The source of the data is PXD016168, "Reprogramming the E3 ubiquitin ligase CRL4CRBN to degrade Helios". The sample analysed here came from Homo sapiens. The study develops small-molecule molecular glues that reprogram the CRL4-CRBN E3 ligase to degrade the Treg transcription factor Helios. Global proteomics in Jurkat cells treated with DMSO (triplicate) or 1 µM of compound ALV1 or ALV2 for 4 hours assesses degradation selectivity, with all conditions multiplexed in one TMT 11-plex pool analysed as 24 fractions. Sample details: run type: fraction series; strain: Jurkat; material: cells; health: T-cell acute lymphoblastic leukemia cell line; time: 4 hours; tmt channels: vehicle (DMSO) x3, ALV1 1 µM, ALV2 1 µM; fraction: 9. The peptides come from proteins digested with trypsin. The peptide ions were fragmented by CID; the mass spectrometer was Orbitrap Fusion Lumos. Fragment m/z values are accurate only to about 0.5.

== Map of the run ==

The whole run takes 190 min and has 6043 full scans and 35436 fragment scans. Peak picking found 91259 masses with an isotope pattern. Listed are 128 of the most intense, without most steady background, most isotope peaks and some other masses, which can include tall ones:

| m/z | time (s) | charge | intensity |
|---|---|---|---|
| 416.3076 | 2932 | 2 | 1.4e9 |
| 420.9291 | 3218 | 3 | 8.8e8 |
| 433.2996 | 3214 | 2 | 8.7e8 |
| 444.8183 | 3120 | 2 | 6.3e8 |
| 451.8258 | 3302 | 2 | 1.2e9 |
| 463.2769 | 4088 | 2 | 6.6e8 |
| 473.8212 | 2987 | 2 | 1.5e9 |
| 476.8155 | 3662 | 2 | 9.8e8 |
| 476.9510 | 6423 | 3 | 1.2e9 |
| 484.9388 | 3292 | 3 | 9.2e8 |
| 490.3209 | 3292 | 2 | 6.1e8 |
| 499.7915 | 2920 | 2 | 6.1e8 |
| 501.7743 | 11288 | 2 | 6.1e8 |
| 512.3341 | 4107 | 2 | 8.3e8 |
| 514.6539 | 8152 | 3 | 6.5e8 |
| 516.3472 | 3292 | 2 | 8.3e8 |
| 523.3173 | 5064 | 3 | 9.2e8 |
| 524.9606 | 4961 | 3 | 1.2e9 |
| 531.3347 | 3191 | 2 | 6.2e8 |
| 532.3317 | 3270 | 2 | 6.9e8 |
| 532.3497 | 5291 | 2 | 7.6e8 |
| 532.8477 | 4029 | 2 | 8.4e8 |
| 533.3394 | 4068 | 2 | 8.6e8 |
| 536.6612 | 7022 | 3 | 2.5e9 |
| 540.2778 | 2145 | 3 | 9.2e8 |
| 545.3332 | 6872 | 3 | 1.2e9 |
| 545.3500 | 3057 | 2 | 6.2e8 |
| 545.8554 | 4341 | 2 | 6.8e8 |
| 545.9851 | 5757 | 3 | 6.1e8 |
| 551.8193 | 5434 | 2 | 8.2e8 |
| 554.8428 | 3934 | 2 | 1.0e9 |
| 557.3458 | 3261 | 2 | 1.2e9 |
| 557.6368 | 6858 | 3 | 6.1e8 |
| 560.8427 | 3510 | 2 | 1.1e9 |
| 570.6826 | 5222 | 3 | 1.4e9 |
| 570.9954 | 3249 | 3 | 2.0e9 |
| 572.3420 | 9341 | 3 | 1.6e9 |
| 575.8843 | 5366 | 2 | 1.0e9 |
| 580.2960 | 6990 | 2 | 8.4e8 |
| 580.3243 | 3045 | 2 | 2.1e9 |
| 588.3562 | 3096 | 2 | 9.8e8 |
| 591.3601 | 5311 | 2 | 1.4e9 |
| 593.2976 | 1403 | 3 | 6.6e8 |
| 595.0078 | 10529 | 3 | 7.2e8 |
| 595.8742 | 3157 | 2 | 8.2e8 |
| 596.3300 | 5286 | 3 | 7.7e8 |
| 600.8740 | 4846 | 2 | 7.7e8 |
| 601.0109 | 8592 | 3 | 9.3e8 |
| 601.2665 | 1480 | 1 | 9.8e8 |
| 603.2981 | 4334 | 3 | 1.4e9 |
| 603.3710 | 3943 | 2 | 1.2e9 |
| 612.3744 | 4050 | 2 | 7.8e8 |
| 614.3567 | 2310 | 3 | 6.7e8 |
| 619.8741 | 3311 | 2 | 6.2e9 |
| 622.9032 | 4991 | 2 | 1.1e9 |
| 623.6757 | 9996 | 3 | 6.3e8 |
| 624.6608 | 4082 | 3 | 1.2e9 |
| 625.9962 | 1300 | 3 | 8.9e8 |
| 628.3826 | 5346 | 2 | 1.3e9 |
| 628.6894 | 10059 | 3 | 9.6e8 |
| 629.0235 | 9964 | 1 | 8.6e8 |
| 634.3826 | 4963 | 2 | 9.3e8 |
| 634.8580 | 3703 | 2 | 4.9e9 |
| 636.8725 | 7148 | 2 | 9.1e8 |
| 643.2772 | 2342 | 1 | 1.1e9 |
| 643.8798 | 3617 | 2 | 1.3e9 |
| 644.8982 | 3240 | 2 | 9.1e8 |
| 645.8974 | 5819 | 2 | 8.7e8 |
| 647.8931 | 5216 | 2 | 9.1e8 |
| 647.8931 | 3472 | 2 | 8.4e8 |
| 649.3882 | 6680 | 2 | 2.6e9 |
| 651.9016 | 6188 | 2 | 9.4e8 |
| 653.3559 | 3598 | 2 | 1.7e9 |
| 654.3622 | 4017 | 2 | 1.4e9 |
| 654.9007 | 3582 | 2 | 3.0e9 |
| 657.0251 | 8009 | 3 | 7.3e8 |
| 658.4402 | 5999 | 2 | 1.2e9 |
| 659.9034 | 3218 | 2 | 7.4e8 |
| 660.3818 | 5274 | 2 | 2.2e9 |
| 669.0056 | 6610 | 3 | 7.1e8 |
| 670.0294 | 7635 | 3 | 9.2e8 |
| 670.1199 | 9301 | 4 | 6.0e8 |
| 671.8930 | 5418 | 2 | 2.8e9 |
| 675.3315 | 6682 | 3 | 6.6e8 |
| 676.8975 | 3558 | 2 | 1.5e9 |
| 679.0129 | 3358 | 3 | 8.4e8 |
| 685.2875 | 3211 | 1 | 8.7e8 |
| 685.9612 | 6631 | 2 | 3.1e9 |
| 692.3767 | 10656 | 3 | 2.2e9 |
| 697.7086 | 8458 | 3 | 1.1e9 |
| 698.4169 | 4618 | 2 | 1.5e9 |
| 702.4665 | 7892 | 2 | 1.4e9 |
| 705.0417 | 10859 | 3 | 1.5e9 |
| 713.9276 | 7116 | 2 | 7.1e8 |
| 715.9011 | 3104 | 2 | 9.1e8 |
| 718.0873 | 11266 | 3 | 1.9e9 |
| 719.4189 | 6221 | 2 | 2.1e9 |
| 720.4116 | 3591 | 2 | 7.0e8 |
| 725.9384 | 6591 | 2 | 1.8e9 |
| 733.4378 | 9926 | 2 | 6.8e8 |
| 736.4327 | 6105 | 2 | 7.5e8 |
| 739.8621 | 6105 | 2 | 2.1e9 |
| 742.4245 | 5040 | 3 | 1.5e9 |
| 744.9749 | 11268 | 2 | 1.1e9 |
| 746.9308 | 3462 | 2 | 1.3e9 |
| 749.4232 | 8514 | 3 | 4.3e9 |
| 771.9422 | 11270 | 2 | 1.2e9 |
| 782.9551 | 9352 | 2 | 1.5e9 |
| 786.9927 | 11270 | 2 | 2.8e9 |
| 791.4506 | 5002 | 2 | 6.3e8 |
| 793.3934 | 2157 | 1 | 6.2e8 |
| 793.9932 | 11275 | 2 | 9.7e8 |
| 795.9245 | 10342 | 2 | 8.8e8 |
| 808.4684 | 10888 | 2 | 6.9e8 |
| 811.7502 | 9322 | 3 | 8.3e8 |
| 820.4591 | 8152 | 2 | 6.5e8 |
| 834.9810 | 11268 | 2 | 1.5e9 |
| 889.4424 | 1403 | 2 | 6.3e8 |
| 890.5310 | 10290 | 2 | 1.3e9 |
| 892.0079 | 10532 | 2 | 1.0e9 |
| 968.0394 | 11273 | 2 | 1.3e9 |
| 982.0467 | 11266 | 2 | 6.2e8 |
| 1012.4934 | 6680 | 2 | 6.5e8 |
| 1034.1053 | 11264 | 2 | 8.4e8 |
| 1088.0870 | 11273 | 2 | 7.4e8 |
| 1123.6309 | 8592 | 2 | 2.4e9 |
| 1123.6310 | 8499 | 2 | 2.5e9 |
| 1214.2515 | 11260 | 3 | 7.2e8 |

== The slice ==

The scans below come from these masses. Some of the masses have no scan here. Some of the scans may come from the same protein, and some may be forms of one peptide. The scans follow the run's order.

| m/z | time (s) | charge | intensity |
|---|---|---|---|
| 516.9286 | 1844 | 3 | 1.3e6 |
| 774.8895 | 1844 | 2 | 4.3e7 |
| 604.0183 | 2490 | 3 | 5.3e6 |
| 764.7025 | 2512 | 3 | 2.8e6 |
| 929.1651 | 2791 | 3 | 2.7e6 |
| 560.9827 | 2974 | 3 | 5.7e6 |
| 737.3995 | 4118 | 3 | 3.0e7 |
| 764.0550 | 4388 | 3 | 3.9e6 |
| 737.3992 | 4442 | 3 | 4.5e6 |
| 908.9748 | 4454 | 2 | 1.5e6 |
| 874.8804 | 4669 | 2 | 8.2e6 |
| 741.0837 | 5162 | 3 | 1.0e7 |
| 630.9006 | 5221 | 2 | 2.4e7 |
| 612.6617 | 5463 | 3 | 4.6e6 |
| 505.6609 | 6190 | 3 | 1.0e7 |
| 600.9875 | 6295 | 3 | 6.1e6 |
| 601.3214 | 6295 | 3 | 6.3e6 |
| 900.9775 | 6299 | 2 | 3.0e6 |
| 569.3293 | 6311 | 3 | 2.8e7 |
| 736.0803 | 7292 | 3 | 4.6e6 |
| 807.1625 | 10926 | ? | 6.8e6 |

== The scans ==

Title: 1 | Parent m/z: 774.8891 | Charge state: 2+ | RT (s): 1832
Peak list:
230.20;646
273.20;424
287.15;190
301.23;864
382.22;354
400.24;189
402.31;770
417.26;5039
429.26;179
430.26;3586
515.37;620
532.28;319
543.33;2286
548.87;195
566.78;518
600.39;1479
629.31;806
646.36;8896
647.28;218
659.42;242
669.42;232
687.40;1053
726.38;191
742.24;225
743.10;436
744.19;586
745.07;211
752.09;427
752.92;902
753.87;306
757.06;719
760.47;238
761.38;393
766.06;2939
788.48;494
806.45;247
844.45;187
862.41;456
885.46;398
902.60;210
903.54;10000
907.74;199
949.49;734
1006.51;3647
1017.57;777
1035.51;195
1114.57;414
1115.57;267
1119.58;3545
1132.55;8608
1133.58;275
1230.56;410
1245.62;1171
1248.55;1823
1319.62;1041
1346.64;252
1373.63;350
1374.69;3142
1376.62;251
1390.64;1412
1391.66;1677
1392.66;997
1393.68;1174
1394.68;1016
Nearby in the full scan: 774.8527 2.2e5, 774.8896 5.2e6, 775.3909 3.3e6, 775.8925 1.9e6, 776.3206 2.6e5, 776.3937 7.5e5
Putative peptide: [+229.1629]-AELGSTDNDLER, probability 0.99
Explained peaks:
903.54  b7
646.36  y5
1132.55  b9
417.26  y3
1006.51  y9
430.26  b2
1119.58  y10
1374.69  b11
766.06  parent-H2O^2
543.33  b3
1248.55  y11
600.39  b4
1245.62  b10
687.40  b5
301.23  b1
629.31  y5-NH3
1017.57  b8
402.31  a2
949.49  y8
788.48  b6
862.41  y7
273.20  a1
1114.57  b9-H2O
1230.56  y11-H2O
885.46  b7-H2O
761.38  y6
532.28  y4
1133.58  b9 iso1
1346.64  a11
659.42  a5
760.47  a6
669.42  b5-H2O
647.28  y5 iso1
287.15  y2-NH3
400.24  y3-NH3
844.45  y7-H2O

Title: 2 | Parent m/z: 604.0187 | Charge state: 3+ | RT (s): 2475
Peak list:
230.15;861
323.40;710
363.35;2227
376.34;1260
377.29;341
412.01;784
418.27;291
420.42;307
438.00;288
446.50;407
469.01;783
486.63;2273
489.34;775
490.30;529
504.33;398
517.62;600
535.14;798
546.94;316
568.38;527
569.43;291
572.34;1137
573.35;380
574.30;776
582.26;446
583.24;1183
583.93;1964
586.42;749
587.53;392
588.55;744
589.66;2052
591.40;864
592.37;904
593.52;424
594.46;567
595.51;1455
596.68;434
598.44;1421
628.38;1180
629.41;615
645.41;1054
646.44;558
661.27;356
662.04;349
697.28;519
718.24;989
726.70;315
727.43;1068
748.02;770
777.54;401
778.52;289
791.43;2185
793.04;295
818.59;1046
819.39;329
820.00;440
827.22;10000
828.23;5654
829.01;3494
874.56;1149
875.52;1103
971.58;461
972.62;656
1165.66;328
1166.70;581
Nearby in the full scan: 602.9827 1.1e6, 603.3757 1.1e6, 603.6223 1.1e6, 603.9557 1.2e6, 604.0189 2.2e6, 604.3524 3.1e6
Putative peptide: [+229.1629]-STARPPPPWSQK[+229.1629], probability 0.99
Explained peaks:
486.63  y6^2
598.44  parent-H2O^3
376.34  y1
583.24  y8^2
628.38  b4-NH3
874.56  y5
645.41  b4
718.24  b11^2
591.40  y3
535.14  y7^2
469.01  b7^2
489.34  b3
323.40  b4^2
629.41  b4-NH3 iso1
517.62  b8^2
646.44  b4 iso1
971.58  y6
777.54  y4
504.33  y2
377.29  y1 iso1
1165.66  y8
420.42  b6^2
418.27  b2

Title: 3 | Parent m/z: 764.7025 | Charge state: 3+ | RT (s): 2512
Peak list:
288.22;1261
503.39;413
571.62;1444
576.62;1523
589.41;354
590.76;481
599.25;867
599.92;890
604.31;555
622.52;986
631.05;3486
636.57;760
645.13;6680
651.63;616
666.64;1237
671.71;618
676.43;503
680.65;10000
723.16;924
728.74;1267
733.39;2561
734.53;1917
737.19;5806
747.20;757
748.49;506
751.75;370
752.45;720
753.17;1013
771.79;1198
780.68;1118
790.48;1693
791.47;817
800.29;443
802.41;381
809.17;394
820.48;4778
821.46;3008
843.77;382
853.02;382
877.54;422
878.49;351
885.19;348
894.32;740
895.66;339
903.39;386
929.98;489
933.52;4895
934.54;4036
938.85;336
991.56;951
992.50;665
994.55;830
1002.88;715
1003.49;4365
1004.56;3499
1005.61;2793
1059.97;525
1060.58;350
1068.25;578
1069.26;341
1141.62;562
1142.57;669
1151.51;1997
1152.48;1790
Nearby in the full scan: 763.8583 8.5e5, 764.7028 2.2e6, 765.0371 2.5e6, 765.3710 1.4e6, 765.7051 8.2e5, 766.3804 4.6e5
Putative peptide: [+229.1629]-C[+57.0215]LTGESNC[+57.0215]HALSGSTAELR, probability 0.99
Explained peaks:
680.65  b10^2
645.13  b9^2
737.19  b11^2
933.52  y9
820.48  y8
821.46  y8 iso1
733.39  y7
1151.51  b8
1152.48  b8 iso1
790.48  b5
571.62  y11^2
288.22  y2
780.68  b12^2
991.56  b7
791.47  b5 iso1
1002.88  b17^2
992.50  b7 iso1
1141.62  y11
604.31  b3
676.43  y6
877.54  b6
503.39  b2
802.41  y8-H2O
589.41  y5
895.66  y17^2

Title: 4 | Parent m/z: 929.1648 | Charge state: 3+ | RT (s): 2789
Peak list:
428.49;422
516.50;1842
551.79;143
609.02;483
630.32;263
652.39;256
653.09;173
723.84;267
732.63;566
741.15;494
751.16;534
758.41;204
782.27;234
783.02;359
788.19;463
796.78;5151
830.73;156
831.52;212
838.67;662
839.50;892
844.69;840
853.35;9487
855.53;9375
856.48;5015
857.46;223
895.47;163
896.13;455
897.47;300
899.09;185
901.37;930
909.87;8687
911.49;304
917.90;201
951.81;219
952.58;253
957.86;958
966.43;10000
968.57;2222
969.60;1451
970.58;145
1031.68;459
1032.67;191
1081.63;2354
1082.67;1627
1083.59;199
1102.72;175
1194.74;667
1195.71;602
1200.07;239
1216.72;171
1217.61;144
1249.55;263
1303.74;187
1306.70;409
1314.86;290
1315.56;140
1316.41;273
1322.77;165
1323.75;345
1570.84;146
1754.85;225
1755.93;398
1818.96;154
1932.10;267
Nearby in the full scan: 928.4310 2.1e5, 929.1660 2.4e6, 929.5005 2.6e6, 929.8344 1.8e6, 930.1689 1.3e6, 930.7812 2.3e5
Putative peptide: [+229.1629]-K[+229.1629]NTNDANSC[+57.0215]QIIIPQNQVNR, probability 0.99
Explained peaks:
966.43  b13^2
853.35  b11^2
855.53  y7
909.87  b12^2
796.78  b10^2
856.48  y7 iso1
1081.63  y9
968.57  y8
516.50  b5^2
1082.67  y9 iso1
969.60  y8 iso1
957.86  b13-NH3^2
901.37  b12-NH3^2
1194.74  y10
1195.71  y10 iso1
732.63  b9^2
609.02  b7^2
1031.68  b5
428.49  y7^2
630.32  y5
652.39  b8^2
1754.85  y15
758.41  y6
1032.67  b5 iso1
1303.74  b8
1102.72  b6
1216.72  b7
1322.77  y11
1217.61  b7 iso1

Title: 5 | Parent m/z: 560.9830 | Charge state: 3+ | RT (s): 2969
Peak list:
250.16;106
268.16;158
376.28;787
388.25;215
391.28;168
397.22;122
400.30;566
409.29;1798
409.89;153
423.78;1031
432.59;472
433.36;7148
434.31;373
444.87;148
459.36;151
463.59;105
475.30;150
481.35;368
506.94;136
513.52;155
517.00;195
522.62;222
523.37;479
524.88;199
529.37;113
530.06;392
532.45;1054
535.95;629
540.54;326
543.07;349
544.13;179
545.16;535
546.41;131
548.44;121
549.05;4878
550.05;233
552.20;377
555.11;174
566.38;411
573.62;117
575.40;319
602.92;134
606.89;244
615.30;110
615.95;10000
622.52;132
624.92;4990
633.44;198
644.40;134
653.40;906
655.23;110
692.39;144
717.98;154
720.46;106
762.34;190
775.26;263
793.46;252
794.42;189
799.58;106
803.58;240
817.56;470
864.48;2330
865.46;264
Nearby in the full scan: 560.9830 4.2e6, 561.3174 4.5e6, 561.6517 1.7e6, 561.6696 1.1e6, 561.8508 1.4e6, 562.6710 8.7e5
Putative peptide: [+229.1629]-NNSFTAPSTVGK[+229.1629], probability 0.99
Explained peaks:
615.95  b10-H2O^2
433.36  y2
624.92  b10^2
864.48  b6
409.29  y6^2
532.45  y3
423.78  b6-H2O^2
653.40  b11^2
376.28  y1
400.30  y6-H2O^2
817.56  y6
566.38  b9-H2O^2
434.31  y2 iso1
481.35  b7^2
575.40  b9^2
865.46  b6 iso1
793.46  b5

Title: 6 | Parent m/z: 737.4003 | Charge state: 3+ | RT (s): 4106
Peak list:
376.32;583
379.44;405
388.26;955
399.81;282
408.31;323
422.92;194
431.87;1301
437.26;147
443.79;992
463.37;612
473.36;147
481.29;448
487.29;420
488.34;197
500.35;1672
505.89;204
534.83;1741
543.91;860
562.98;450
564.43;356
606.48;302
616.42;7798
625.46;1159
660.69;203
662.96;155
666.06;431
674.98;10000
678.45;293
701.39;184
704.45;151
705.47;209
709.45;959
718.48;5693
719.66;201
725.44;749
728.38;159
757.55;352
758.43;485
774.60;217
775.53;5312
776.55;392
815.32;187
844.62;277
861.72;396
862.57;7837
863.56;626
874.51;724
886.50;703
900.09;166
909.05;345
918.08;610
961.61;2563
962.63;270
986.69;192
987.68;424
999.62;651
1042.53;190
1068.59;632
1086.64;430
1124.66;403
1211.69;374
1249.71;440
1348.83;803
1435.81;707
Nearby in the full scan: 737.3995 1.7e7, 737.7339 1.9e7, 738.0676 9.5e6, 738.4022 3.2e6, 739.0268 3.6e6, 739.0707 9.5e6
Putative peptide: [+229.1629]-SQANGAGALSYVSPNTSK[+229.1629], probability 0.99
Explained peaks:
674.98  b12^2
862.57  y6
616.42  b11-H2O^2
718.48  b13^2
775.53  y5
961.61  y7
534.83  b10-H2O^2
500.35  b9^2
431.87  y6^2
625.46  b11^2
443.79  b8^2
709.45  b13-H2O^2
388.26  y5^2
543.91  b10^2
1348.83  b12
1435.81  b13
886.50  b8
999.62  b9
1068.59  b10-H2O
863.56  y6 iso1
463.37  y2
918.08  b17^2
376.32  y1
758.43  b6
562.98  y8^2
1249.71  b11
666.06  b12-H2O^2
1086.64  b10
1124.66  y8
776.55  y5 iso1
1211.69  y9
564.43  y3
757.55  y5-H2O
909.05  b17-H2O^2
606.48  y9^2
678.45  y4
844.62  y6-H2O
962.63  y7 iso1

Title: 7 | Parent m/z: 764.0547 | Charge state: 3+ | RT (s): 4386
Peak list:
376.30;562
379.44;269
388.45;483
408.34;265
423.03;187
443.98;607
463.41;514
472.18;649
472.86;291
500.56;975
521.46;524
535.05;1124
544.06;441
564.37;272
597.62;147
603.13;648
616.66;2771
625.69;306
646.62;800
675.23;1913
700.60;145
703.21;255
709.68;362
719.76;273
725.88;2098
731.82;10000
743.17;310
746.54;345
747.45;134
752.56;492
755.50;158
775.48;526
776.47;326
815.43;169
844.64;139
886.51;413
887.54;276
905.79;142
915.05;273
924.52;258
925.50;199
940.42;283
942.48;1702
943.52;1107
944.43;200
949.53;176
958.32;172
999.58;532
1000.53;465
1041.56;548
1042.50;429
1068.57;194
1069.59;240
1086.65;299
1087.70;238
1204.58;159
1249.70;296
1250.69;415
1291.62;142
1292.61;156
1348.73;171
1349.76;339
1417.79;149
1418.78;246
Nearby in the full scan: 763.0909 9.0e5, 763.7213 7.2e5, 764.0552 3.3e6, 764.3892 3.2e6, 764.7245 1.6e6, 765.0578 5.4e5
Relative to scan 6, the neutral mass is about 79.96 Da heavier. Shared peaks include scan 6's b11, b12, b12^2, y1, y2, y3, y5 and y5^2. Shifted by that mass, divided by the ion's charge: that scan's y6 to 942.48, y7 to 1041.56, y8 to 1204.58, y9 to 1291.62, y9^2 to 646.62.
Putative peptide: [+229.1629]-SQANGAGALSYVS[+79.9663]PNTSK[+229.1629], probability 0.99
Explained peaks:
731.82  parent-H3PO4^3
616.66  b11-H2O^2
675.23  b12^2
942.48  y6
535.05  b10-H2O^2
500.56  b9^2
646.62  y9^2
376.30  y1
1041.56  y7
999.58  b9
775.48  y5
521.46  y7^2
463.41  y2
388.45  y5^2
544.06  b10^2
1042.50  y7 iso1
886.51  b8
776.47  y5 iso1
1086.65  b10
1249.70  b11
887.54  b8 iso1
564.37  y3
924.52  y6-H2O
1069.59  b10-NH3
1087.70  b10 iso1
1348.73  b12
815.43  b7
1204.58  y8
1417.79  b13-H3PO4
1291.62  y9

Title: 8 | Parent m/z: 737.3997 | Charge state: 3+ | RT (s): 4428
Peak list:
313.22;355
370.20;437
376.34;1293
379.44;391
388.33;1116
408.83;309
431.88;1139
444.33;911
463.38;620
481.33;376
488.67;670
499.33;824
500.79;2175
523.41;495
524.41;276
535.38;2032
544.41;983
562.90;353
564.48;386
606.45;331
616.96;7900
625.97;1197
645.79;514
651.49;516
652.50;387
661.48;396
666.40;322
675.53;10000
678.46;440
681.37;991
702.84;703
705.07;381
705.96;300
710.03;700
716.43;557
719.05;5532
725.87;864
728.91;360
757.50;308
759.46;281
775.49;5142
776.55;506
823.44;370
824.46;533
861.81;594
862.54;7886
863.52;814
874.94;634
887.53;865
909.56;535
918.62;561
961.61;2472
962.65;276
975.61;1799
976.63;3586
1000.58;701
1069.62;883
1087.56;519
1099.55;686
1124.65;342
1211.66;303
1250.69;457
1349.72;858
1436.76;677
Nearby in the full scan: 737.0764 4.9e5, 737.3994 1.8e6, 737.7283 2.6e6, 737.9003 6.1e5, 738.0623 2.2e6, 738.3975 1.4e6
Same precursor as scan 6, but 5 min later. Recurring here: that scan's y5^2, y6, y6^2, y7, y8, y8^2, y9 and y9^2.
Putative peptide: [+229.1629]-SQANGAGALSYVSPNTSK[+229.1629], probability 0.99
Explained peaks:
862.54  y6
775.49  y5
961.61  y7
376.34  y1
431.88  y6^2
388.33  y5^2
1069.62  b10-NH3
499.33  b3-NH3
863.52  y6 iso1
463.38  y2
776.55  y5 iso1
678.46  y4
661.48  y4-NH3
564.48  y3
481.33  y7^2
562.90  y8^2
1124.65  y8
606.45  y9^2
757.50  y5-H2O
1211.66  y9
962.65  y7 iso1

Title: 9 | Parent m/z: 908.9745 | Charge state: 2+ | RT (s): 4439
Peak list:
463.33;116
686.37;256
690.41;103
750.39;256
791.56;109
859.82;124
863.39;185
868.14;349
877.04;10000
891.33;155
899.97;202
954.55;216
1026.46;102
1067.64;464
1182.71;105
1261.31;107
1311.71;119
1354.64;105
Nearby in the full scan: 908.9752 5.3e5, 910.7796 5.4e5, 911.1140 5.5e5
Putative peptide: [+229.1629]-M[+15.9949]EEDIYTNLSK[+229.1629], probability 0.90
Explained peaks:
1067.64  y7
750.39  b4
954.55  y6
899.97  parent-H2O^2
863.39  b5
463.33  y2
1354.64  b9
690.41  y4
1026.46  b6

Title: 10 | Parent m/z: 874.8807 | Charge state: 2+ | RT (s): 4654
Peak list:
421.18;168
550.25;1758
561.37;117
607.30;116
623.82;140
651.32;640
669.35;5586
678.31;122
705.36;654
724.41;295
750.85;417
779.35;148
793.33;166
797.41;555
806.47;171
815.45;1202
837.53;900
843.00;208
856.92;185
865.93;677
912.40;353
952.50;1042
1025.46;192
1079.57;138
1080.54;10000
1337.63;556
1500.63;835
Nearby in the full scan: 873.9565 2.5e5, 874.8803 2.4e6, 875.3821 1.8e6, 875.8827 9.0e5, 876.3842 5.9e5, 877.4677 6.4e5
Putative peptide: [+229.1629]-TDDYLDQPC[+57.0215]YET, probability 0.99
Explained peaks:
1080.54  b7
669.35  y5
952.50  b6
837.53  b5
1500.63  b10
865.93  parent-H2O^2
651.32  y5-H2O
1337.63  b9
797.41  y6
912.40  y7
724.41  b4
779.35  y6-H2O
561.37  b3

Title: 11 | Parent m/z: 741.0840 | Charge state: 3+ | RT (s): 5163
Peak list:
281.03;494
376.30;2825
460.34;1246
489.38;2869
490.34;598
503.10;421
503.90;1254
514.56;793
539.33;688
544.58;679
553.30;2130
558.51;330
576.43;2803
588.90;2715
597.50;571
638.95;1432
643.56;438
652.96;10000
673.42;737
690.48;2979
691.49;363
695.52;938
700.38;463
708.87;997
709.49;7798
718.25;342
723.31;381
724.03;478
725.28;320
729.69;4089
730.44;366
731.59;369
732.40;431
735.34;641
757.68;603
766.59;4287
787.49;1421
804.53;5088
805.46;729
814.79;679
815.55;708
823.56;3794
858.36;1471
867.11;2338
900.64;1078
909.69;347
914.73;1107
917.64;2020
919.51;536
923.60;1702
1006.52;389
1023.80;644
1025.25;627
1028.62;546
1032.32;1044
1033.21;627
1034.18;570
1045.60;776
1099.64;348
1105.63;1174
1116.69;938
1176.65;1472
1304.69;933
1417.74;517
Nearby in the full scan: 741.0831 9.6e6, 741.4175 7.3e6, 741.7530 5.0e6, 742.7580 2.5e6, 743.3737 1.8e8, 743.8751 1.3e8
Putative peptide: [+229.1629]-REQFESVAQLNNSLK[+229.1629], probability 0.99
Explained peaks:
652.96  b9^2
709.49  b10^2
804.53  y5
766.59  b11^2
823.56  b12^2
690.48  y4
489.38  y2
376.30  y1
576.43  y3
588.90  b8^2
867.11  b13^2
553.30  b7^2
917.64  y6
923.60  b14^2
1176.65  b8
787.49  y5-NH3
503.90  b6^2
460.34  b5^2
1105.63  b7
914.73  b14-H2O^2
900.64  y6-NH3
1116.69  y8
1304.69  b9
1045.60  y7
673.42  y4-NH3
805.46  y5 iso1
490.34  y2 iso1
1028.62  y7-NH3
919.51  b5
1417.74  b10
700.38  b10-H2O^2
1006.52  b6
691.49  y4 iso1
1099.64  y8-NH3
909.69  y14-H2O^2
558.51  y3-H2O

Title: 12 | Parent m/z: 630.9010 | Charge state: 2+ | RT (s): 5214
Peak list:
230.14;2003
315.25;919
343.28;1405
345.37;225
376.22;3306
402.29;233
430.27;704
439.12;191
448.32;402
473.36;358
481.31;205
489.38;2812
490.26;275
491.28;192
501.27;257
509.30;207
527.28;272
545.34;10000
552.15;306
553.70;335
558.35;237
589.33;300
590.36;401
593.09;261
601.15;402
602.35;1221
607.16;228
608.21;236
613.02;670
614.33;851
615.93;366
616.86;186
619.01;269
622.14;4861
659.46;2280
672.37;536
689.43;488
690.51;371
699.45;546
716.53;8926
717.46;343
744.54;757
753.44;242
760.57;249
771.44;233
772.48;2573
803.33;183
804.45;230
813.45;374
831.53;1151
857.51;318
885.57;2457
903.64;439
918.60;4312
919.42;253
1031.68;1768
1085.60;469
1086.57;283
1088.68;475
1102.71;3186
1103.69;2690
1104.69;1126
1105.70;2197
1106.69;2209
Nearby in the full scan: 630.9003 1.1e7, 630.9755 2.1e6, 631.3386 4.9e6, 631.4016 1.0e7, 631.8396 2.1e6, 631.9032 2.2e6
Putative peptide: [+229.1629]-LSDNILK[+229.1629], probability 0.99
Explained peaks:
545.34  b3
716.53  y4
622.14  parent-H2O^2
918.60  y6
376.22  y1
489.38  y2
772.48  b5
885.57  b6
659.46  b4
343.28  b1
602.35  y3
831.53  y5
315.25  a1
430.27  b2
699.45  y4-NH3
813.45  y5-H2O
717.46  y4 iso1
857.51  a6
490.26  y2 iso1
527.28  b3-H2O
919.42  y6 iso1
402.29  a2

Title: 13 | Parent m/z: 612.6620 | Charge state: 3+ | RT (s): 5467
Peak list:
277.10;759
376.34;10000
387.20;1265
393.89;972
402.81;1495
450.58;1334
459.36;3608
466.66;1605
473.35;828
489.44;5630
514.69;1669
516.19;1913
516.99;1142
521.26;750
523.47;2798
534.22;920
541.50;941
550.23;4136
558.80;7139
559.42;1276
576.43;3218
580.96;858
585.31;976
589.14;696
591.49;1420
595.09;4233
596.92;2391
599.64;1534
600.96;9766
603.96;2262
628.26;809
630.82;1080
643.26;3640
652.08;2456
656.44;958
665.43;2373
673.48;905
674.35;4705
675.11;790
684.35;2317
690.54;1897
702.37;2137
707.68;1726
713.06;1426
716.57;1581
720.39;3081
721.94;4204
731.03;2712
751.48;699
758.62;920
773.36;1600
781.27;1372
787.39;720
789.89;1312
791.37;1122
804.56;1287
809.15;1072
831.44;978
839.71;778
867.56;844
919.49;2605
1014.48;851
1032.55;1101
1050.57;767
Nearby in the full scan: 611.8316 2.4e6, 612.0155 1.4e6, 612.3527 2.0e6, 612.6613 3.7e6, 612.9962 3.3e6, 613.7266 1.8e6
Against scan 11, this peptide measures about 385.27 Da lighter. The peaks in common include that scan's y1, y2, y3, y4 and y5. Shifted by that mass: that scan's b5 to 534.22 (b4 here), b7 to 720.39 (b6 here), b8 to 791.37 (b7 here), b9 to 919.49 (b8 here), b10 to 1032.55 (b9 here).
Putative peptide: EQFESVAQLNNSLK[+229.1629], probability 0.99
Explained peaks:
376.34  y1
558.80  y8^2
489.44  y2
674.35  b12^2
721.94  b13-H2O^2
459.36  y6^2
576.43  y3
720.39  b6
523.47  y7^2
731.03  b13^2
919.49  b8
652.08  y10^2
665.43  b12-H2O^2
702.37  b6-H2O
690.54  y4
773.36  b7-H2O
716.57  y11^2
402.81  y5^2
804.56  y5
387.20  b3-H2O or b7-H2O^2
791.37  b7
1032.55  b9
630.82  b11^2
534.22  b4
673.48  y4-NH3
787.39  y5-NH3

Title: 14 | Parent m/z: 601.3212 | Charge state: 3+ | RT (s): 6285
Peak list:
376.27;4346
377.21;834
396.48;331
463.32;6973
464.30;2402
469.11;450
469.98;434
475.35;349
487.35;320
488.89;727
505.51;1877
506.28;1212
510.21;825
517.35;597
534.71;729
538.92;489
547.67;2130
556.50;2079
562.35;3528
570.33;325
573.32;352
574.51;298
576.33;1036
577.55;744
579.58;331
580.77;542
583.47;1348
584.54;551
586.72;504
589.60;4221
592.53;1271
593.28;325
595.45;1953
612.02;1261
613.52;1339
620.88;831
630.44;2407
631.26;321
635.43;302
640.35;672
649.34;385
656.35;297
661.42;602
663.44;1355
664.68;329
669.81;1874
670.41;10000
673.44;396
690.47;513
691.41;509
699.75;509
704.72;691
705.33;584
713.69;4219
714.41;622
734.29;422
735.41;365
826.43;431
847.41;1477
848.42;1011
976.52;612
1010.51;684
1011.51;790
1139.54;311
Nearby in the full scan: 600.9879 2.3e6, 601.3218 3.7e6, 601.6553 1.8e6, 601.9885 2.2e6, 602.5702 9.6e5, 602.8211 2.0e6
Putative peptide: [+229.1629]-MEEDIYTNLSK[+229.1629] picked at isotope +1, probability 0.99
Explained peaks:
463.32  y2
376.27  y1
713.69  b10^2
464.30  y2 iso1
556.50  b7^2
669.81  b9^2
847.41  b5
613.52  b8^2
576.33  y3
848.42  b5 iso1
377.21  y1 iso1
1010.51  b6
690.47  y4
734.29  b4
673.44  y4-NH3
396.48  y5^2
656.35  y9^2

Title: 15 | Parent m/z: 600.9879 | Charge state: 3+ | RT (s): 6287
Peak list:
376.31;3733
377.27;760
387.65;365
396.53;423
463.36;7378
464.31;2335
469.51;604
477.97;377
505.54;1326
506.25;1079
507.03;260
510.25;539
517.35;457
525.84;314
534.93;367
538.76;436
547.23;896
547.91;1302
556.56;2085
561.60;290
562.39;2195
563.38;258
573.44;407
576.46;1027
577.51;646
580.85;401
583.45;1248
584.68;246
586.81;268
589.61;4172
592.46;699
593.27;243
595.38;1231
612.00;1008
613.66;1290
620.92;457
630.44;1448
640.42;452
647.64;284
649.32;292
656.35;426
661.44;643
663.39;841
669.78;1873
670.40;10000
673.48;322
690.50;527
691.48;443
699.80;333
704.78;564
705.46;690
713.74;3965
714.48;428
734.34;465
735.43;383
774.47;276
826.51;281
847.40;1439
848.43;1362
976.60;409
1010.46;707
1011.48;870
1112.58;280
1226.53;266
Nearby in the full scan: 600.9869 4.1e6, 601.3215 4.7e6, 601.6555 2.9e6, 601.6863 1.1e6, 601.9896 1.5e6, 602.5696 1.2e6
Relative to scan 9, this peptide measures about 15.99 Da lighter. Recurring here: that scan's y2 and y4. Shifted by that mass: that scan's b4 to 734.34, b5 to 847.40, b6 to 1010.46.
Putative peptide: [+229.1629]-MEEDIYTNLSK[+229.1629], probability 0.99
Explained peaks:
463.36  y2
713.74  b10^2
376.31  y1
464.31  y2 iso1
556.56  b7^2
669.78  b9^2
847.40  b5
613.66  b8^2
595.38  parent-H2O^3
576.46  y3
547.23  b7-H2O^2
377.27  y1 iso1
1010.46  b6
690.50  y4
734.34  b4
656.35  y9^2
477.97  y6^2
673.48  y4-NH3
774.47  y5-NH3

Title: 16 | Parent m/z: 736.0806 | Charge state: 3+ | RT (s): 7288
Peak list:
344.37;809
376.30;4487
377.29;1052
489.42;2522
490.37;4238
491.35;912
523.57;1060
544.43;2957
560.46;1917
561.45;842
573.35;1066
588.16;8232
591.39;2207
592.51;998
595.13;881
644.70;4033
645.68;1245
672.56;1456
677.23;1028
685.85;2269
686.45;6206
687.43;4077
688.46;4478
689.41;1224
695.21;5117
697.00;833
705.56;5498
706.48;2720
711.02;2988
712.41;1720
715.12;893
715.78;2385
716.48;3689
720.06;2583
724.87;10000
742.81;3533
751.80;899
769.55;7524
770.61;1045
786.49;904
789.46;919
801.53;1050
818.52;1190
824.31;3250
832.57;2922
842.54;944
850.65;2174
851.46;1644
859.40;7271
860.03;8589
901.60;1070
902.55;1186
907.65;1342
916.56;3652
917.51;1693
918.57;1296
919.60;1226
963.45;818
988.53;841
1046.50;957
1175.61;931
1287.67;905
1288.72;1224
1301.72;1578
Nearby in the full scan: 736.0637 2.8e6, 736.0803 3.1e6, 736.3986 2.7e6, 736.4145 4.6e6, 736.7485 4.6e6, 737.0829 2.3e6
Putative peptide: [+229.1629]-QLNGFQQEITLNTNK[+229.1629], probability 0.99
Explained peaks:
588.16  b8^2
859.40  b13^2
705.56  y4
695.21  b10^2
376.30  y1
490.37  y2
644.70  b9^2
706.48  y4 iso1
591.39  y3
818.52  y5
902.55  y6-NH3
901.60  y6-H2O
523.57  b7^2
377.29  y1 iso1
801.53  y5-NH3
592.51  y3 iso1
789.46  b5
491.35  y2 iso1
1287.67  b9
751.80  b11^2

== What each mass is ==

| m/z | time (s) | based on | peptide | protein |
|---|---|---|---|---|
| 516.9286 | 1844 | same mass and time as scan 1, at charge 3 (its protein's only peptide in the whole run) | [+229.1629]-AELGSTDNDLER | PTPRCAP (rests on one peptide) |
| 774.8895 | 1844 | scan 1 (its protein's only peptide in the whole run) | [+229.1629]-AELGSTDNDLER | PTPRCAP (rests on one peptide) |
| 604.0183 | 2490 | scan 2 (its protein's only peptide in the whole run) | [+229.1629]-STARPPPPWSQK[+229.1629] | SCO1 (rests on one peptide) |
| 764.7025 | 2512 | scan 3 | [+229.1629]-C[+57.0215]LTGESNC[+57.0215]HALSGSTAELR | SYNE2 |
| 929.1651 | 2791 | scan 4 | [+229.1629]-K[+229.1629]NTNDANSC[+57.0215]QIIIPQNQVNR | GDI2 (or a close relative) |
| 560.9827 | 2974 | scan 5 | [+229.1629]-NNSFTAPSTVGK[+229.1629] | PARN |
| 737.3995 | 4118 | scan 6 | [+229.1629]-SQANGAGALSYVSPNTSK[+229.1629] | PARN |
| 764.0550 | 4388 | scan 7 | [+229.1629]-SQANGAGALSYVS[+79.9663]PNTSK[+229.1629] | PARN |
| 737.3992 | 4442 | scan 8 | [+229.1629]-SQANGAGALSYVSPNTSK[+229.1629] | PARN |
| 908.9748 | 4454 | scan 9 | [+229.1629]-M[+15.9949]EEDIYTNLSK[+229.1629] | SYNE2 |
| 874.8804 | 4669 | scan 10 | [+229.1629]-TDDYLDQPC[+57.0215]YET | GDI2 |
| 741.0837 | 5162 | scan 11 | [+229.1629]-REQFESVAQLNNSLK[+229.1629] | SYNE2 |
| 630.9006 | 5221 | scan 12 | [+229.1629]-LSDNILK[+229.1629] | SYNE2 |
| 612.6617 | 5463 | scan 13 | EQFESVAQLNNSLK[+229.1629] | SYNE2 |
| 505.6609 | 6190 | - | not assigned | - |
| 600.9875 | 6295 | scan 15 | [+229.1629]-MEEDIYTNLSK[+229.1629] | SYNE2 |
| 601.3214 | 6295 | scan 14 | [+229.1629]-MEEDIYTNLSK[+229.1629] picked at isotope +1 | SYNE2 |
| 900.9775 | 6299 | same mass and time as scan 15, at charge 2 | [+229.1629]-MEEDIYTNLSK[+229.1629] | SYNE2 |
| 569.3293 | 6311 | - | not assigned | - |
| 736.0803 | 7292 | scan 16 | [+229.1629]-QLNGFQQEITLNTNK[+229.1629] | SYNE2 |
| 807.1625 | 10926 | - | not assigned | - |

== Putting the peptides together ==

- Scans 3, 9, 11, 12, 13, 14, 15 and 16: 6 peptides of Nesprin-2 (SYNE2, Q8WXH0). These scans cover residues 949-955, 1733-1751, 1987-2001, 3367-3377 and 6285-6299 of its 6885 residues.
- Scans 4 and 10: 2 peptides of Rab GDP dissociation inhibitor beta (GDI2, P50395). These scans cover residues 194-205 and 309-328 of its 445 residues. 1 of the peptides could also come from a close relative.
- Scans 5, 6, 7 and 8: 2 peptides of Poly(A)-specific ribonuclease PARN (PARN, O95453). These scans cover residues 151-168 and 555-566 of its 639 residues.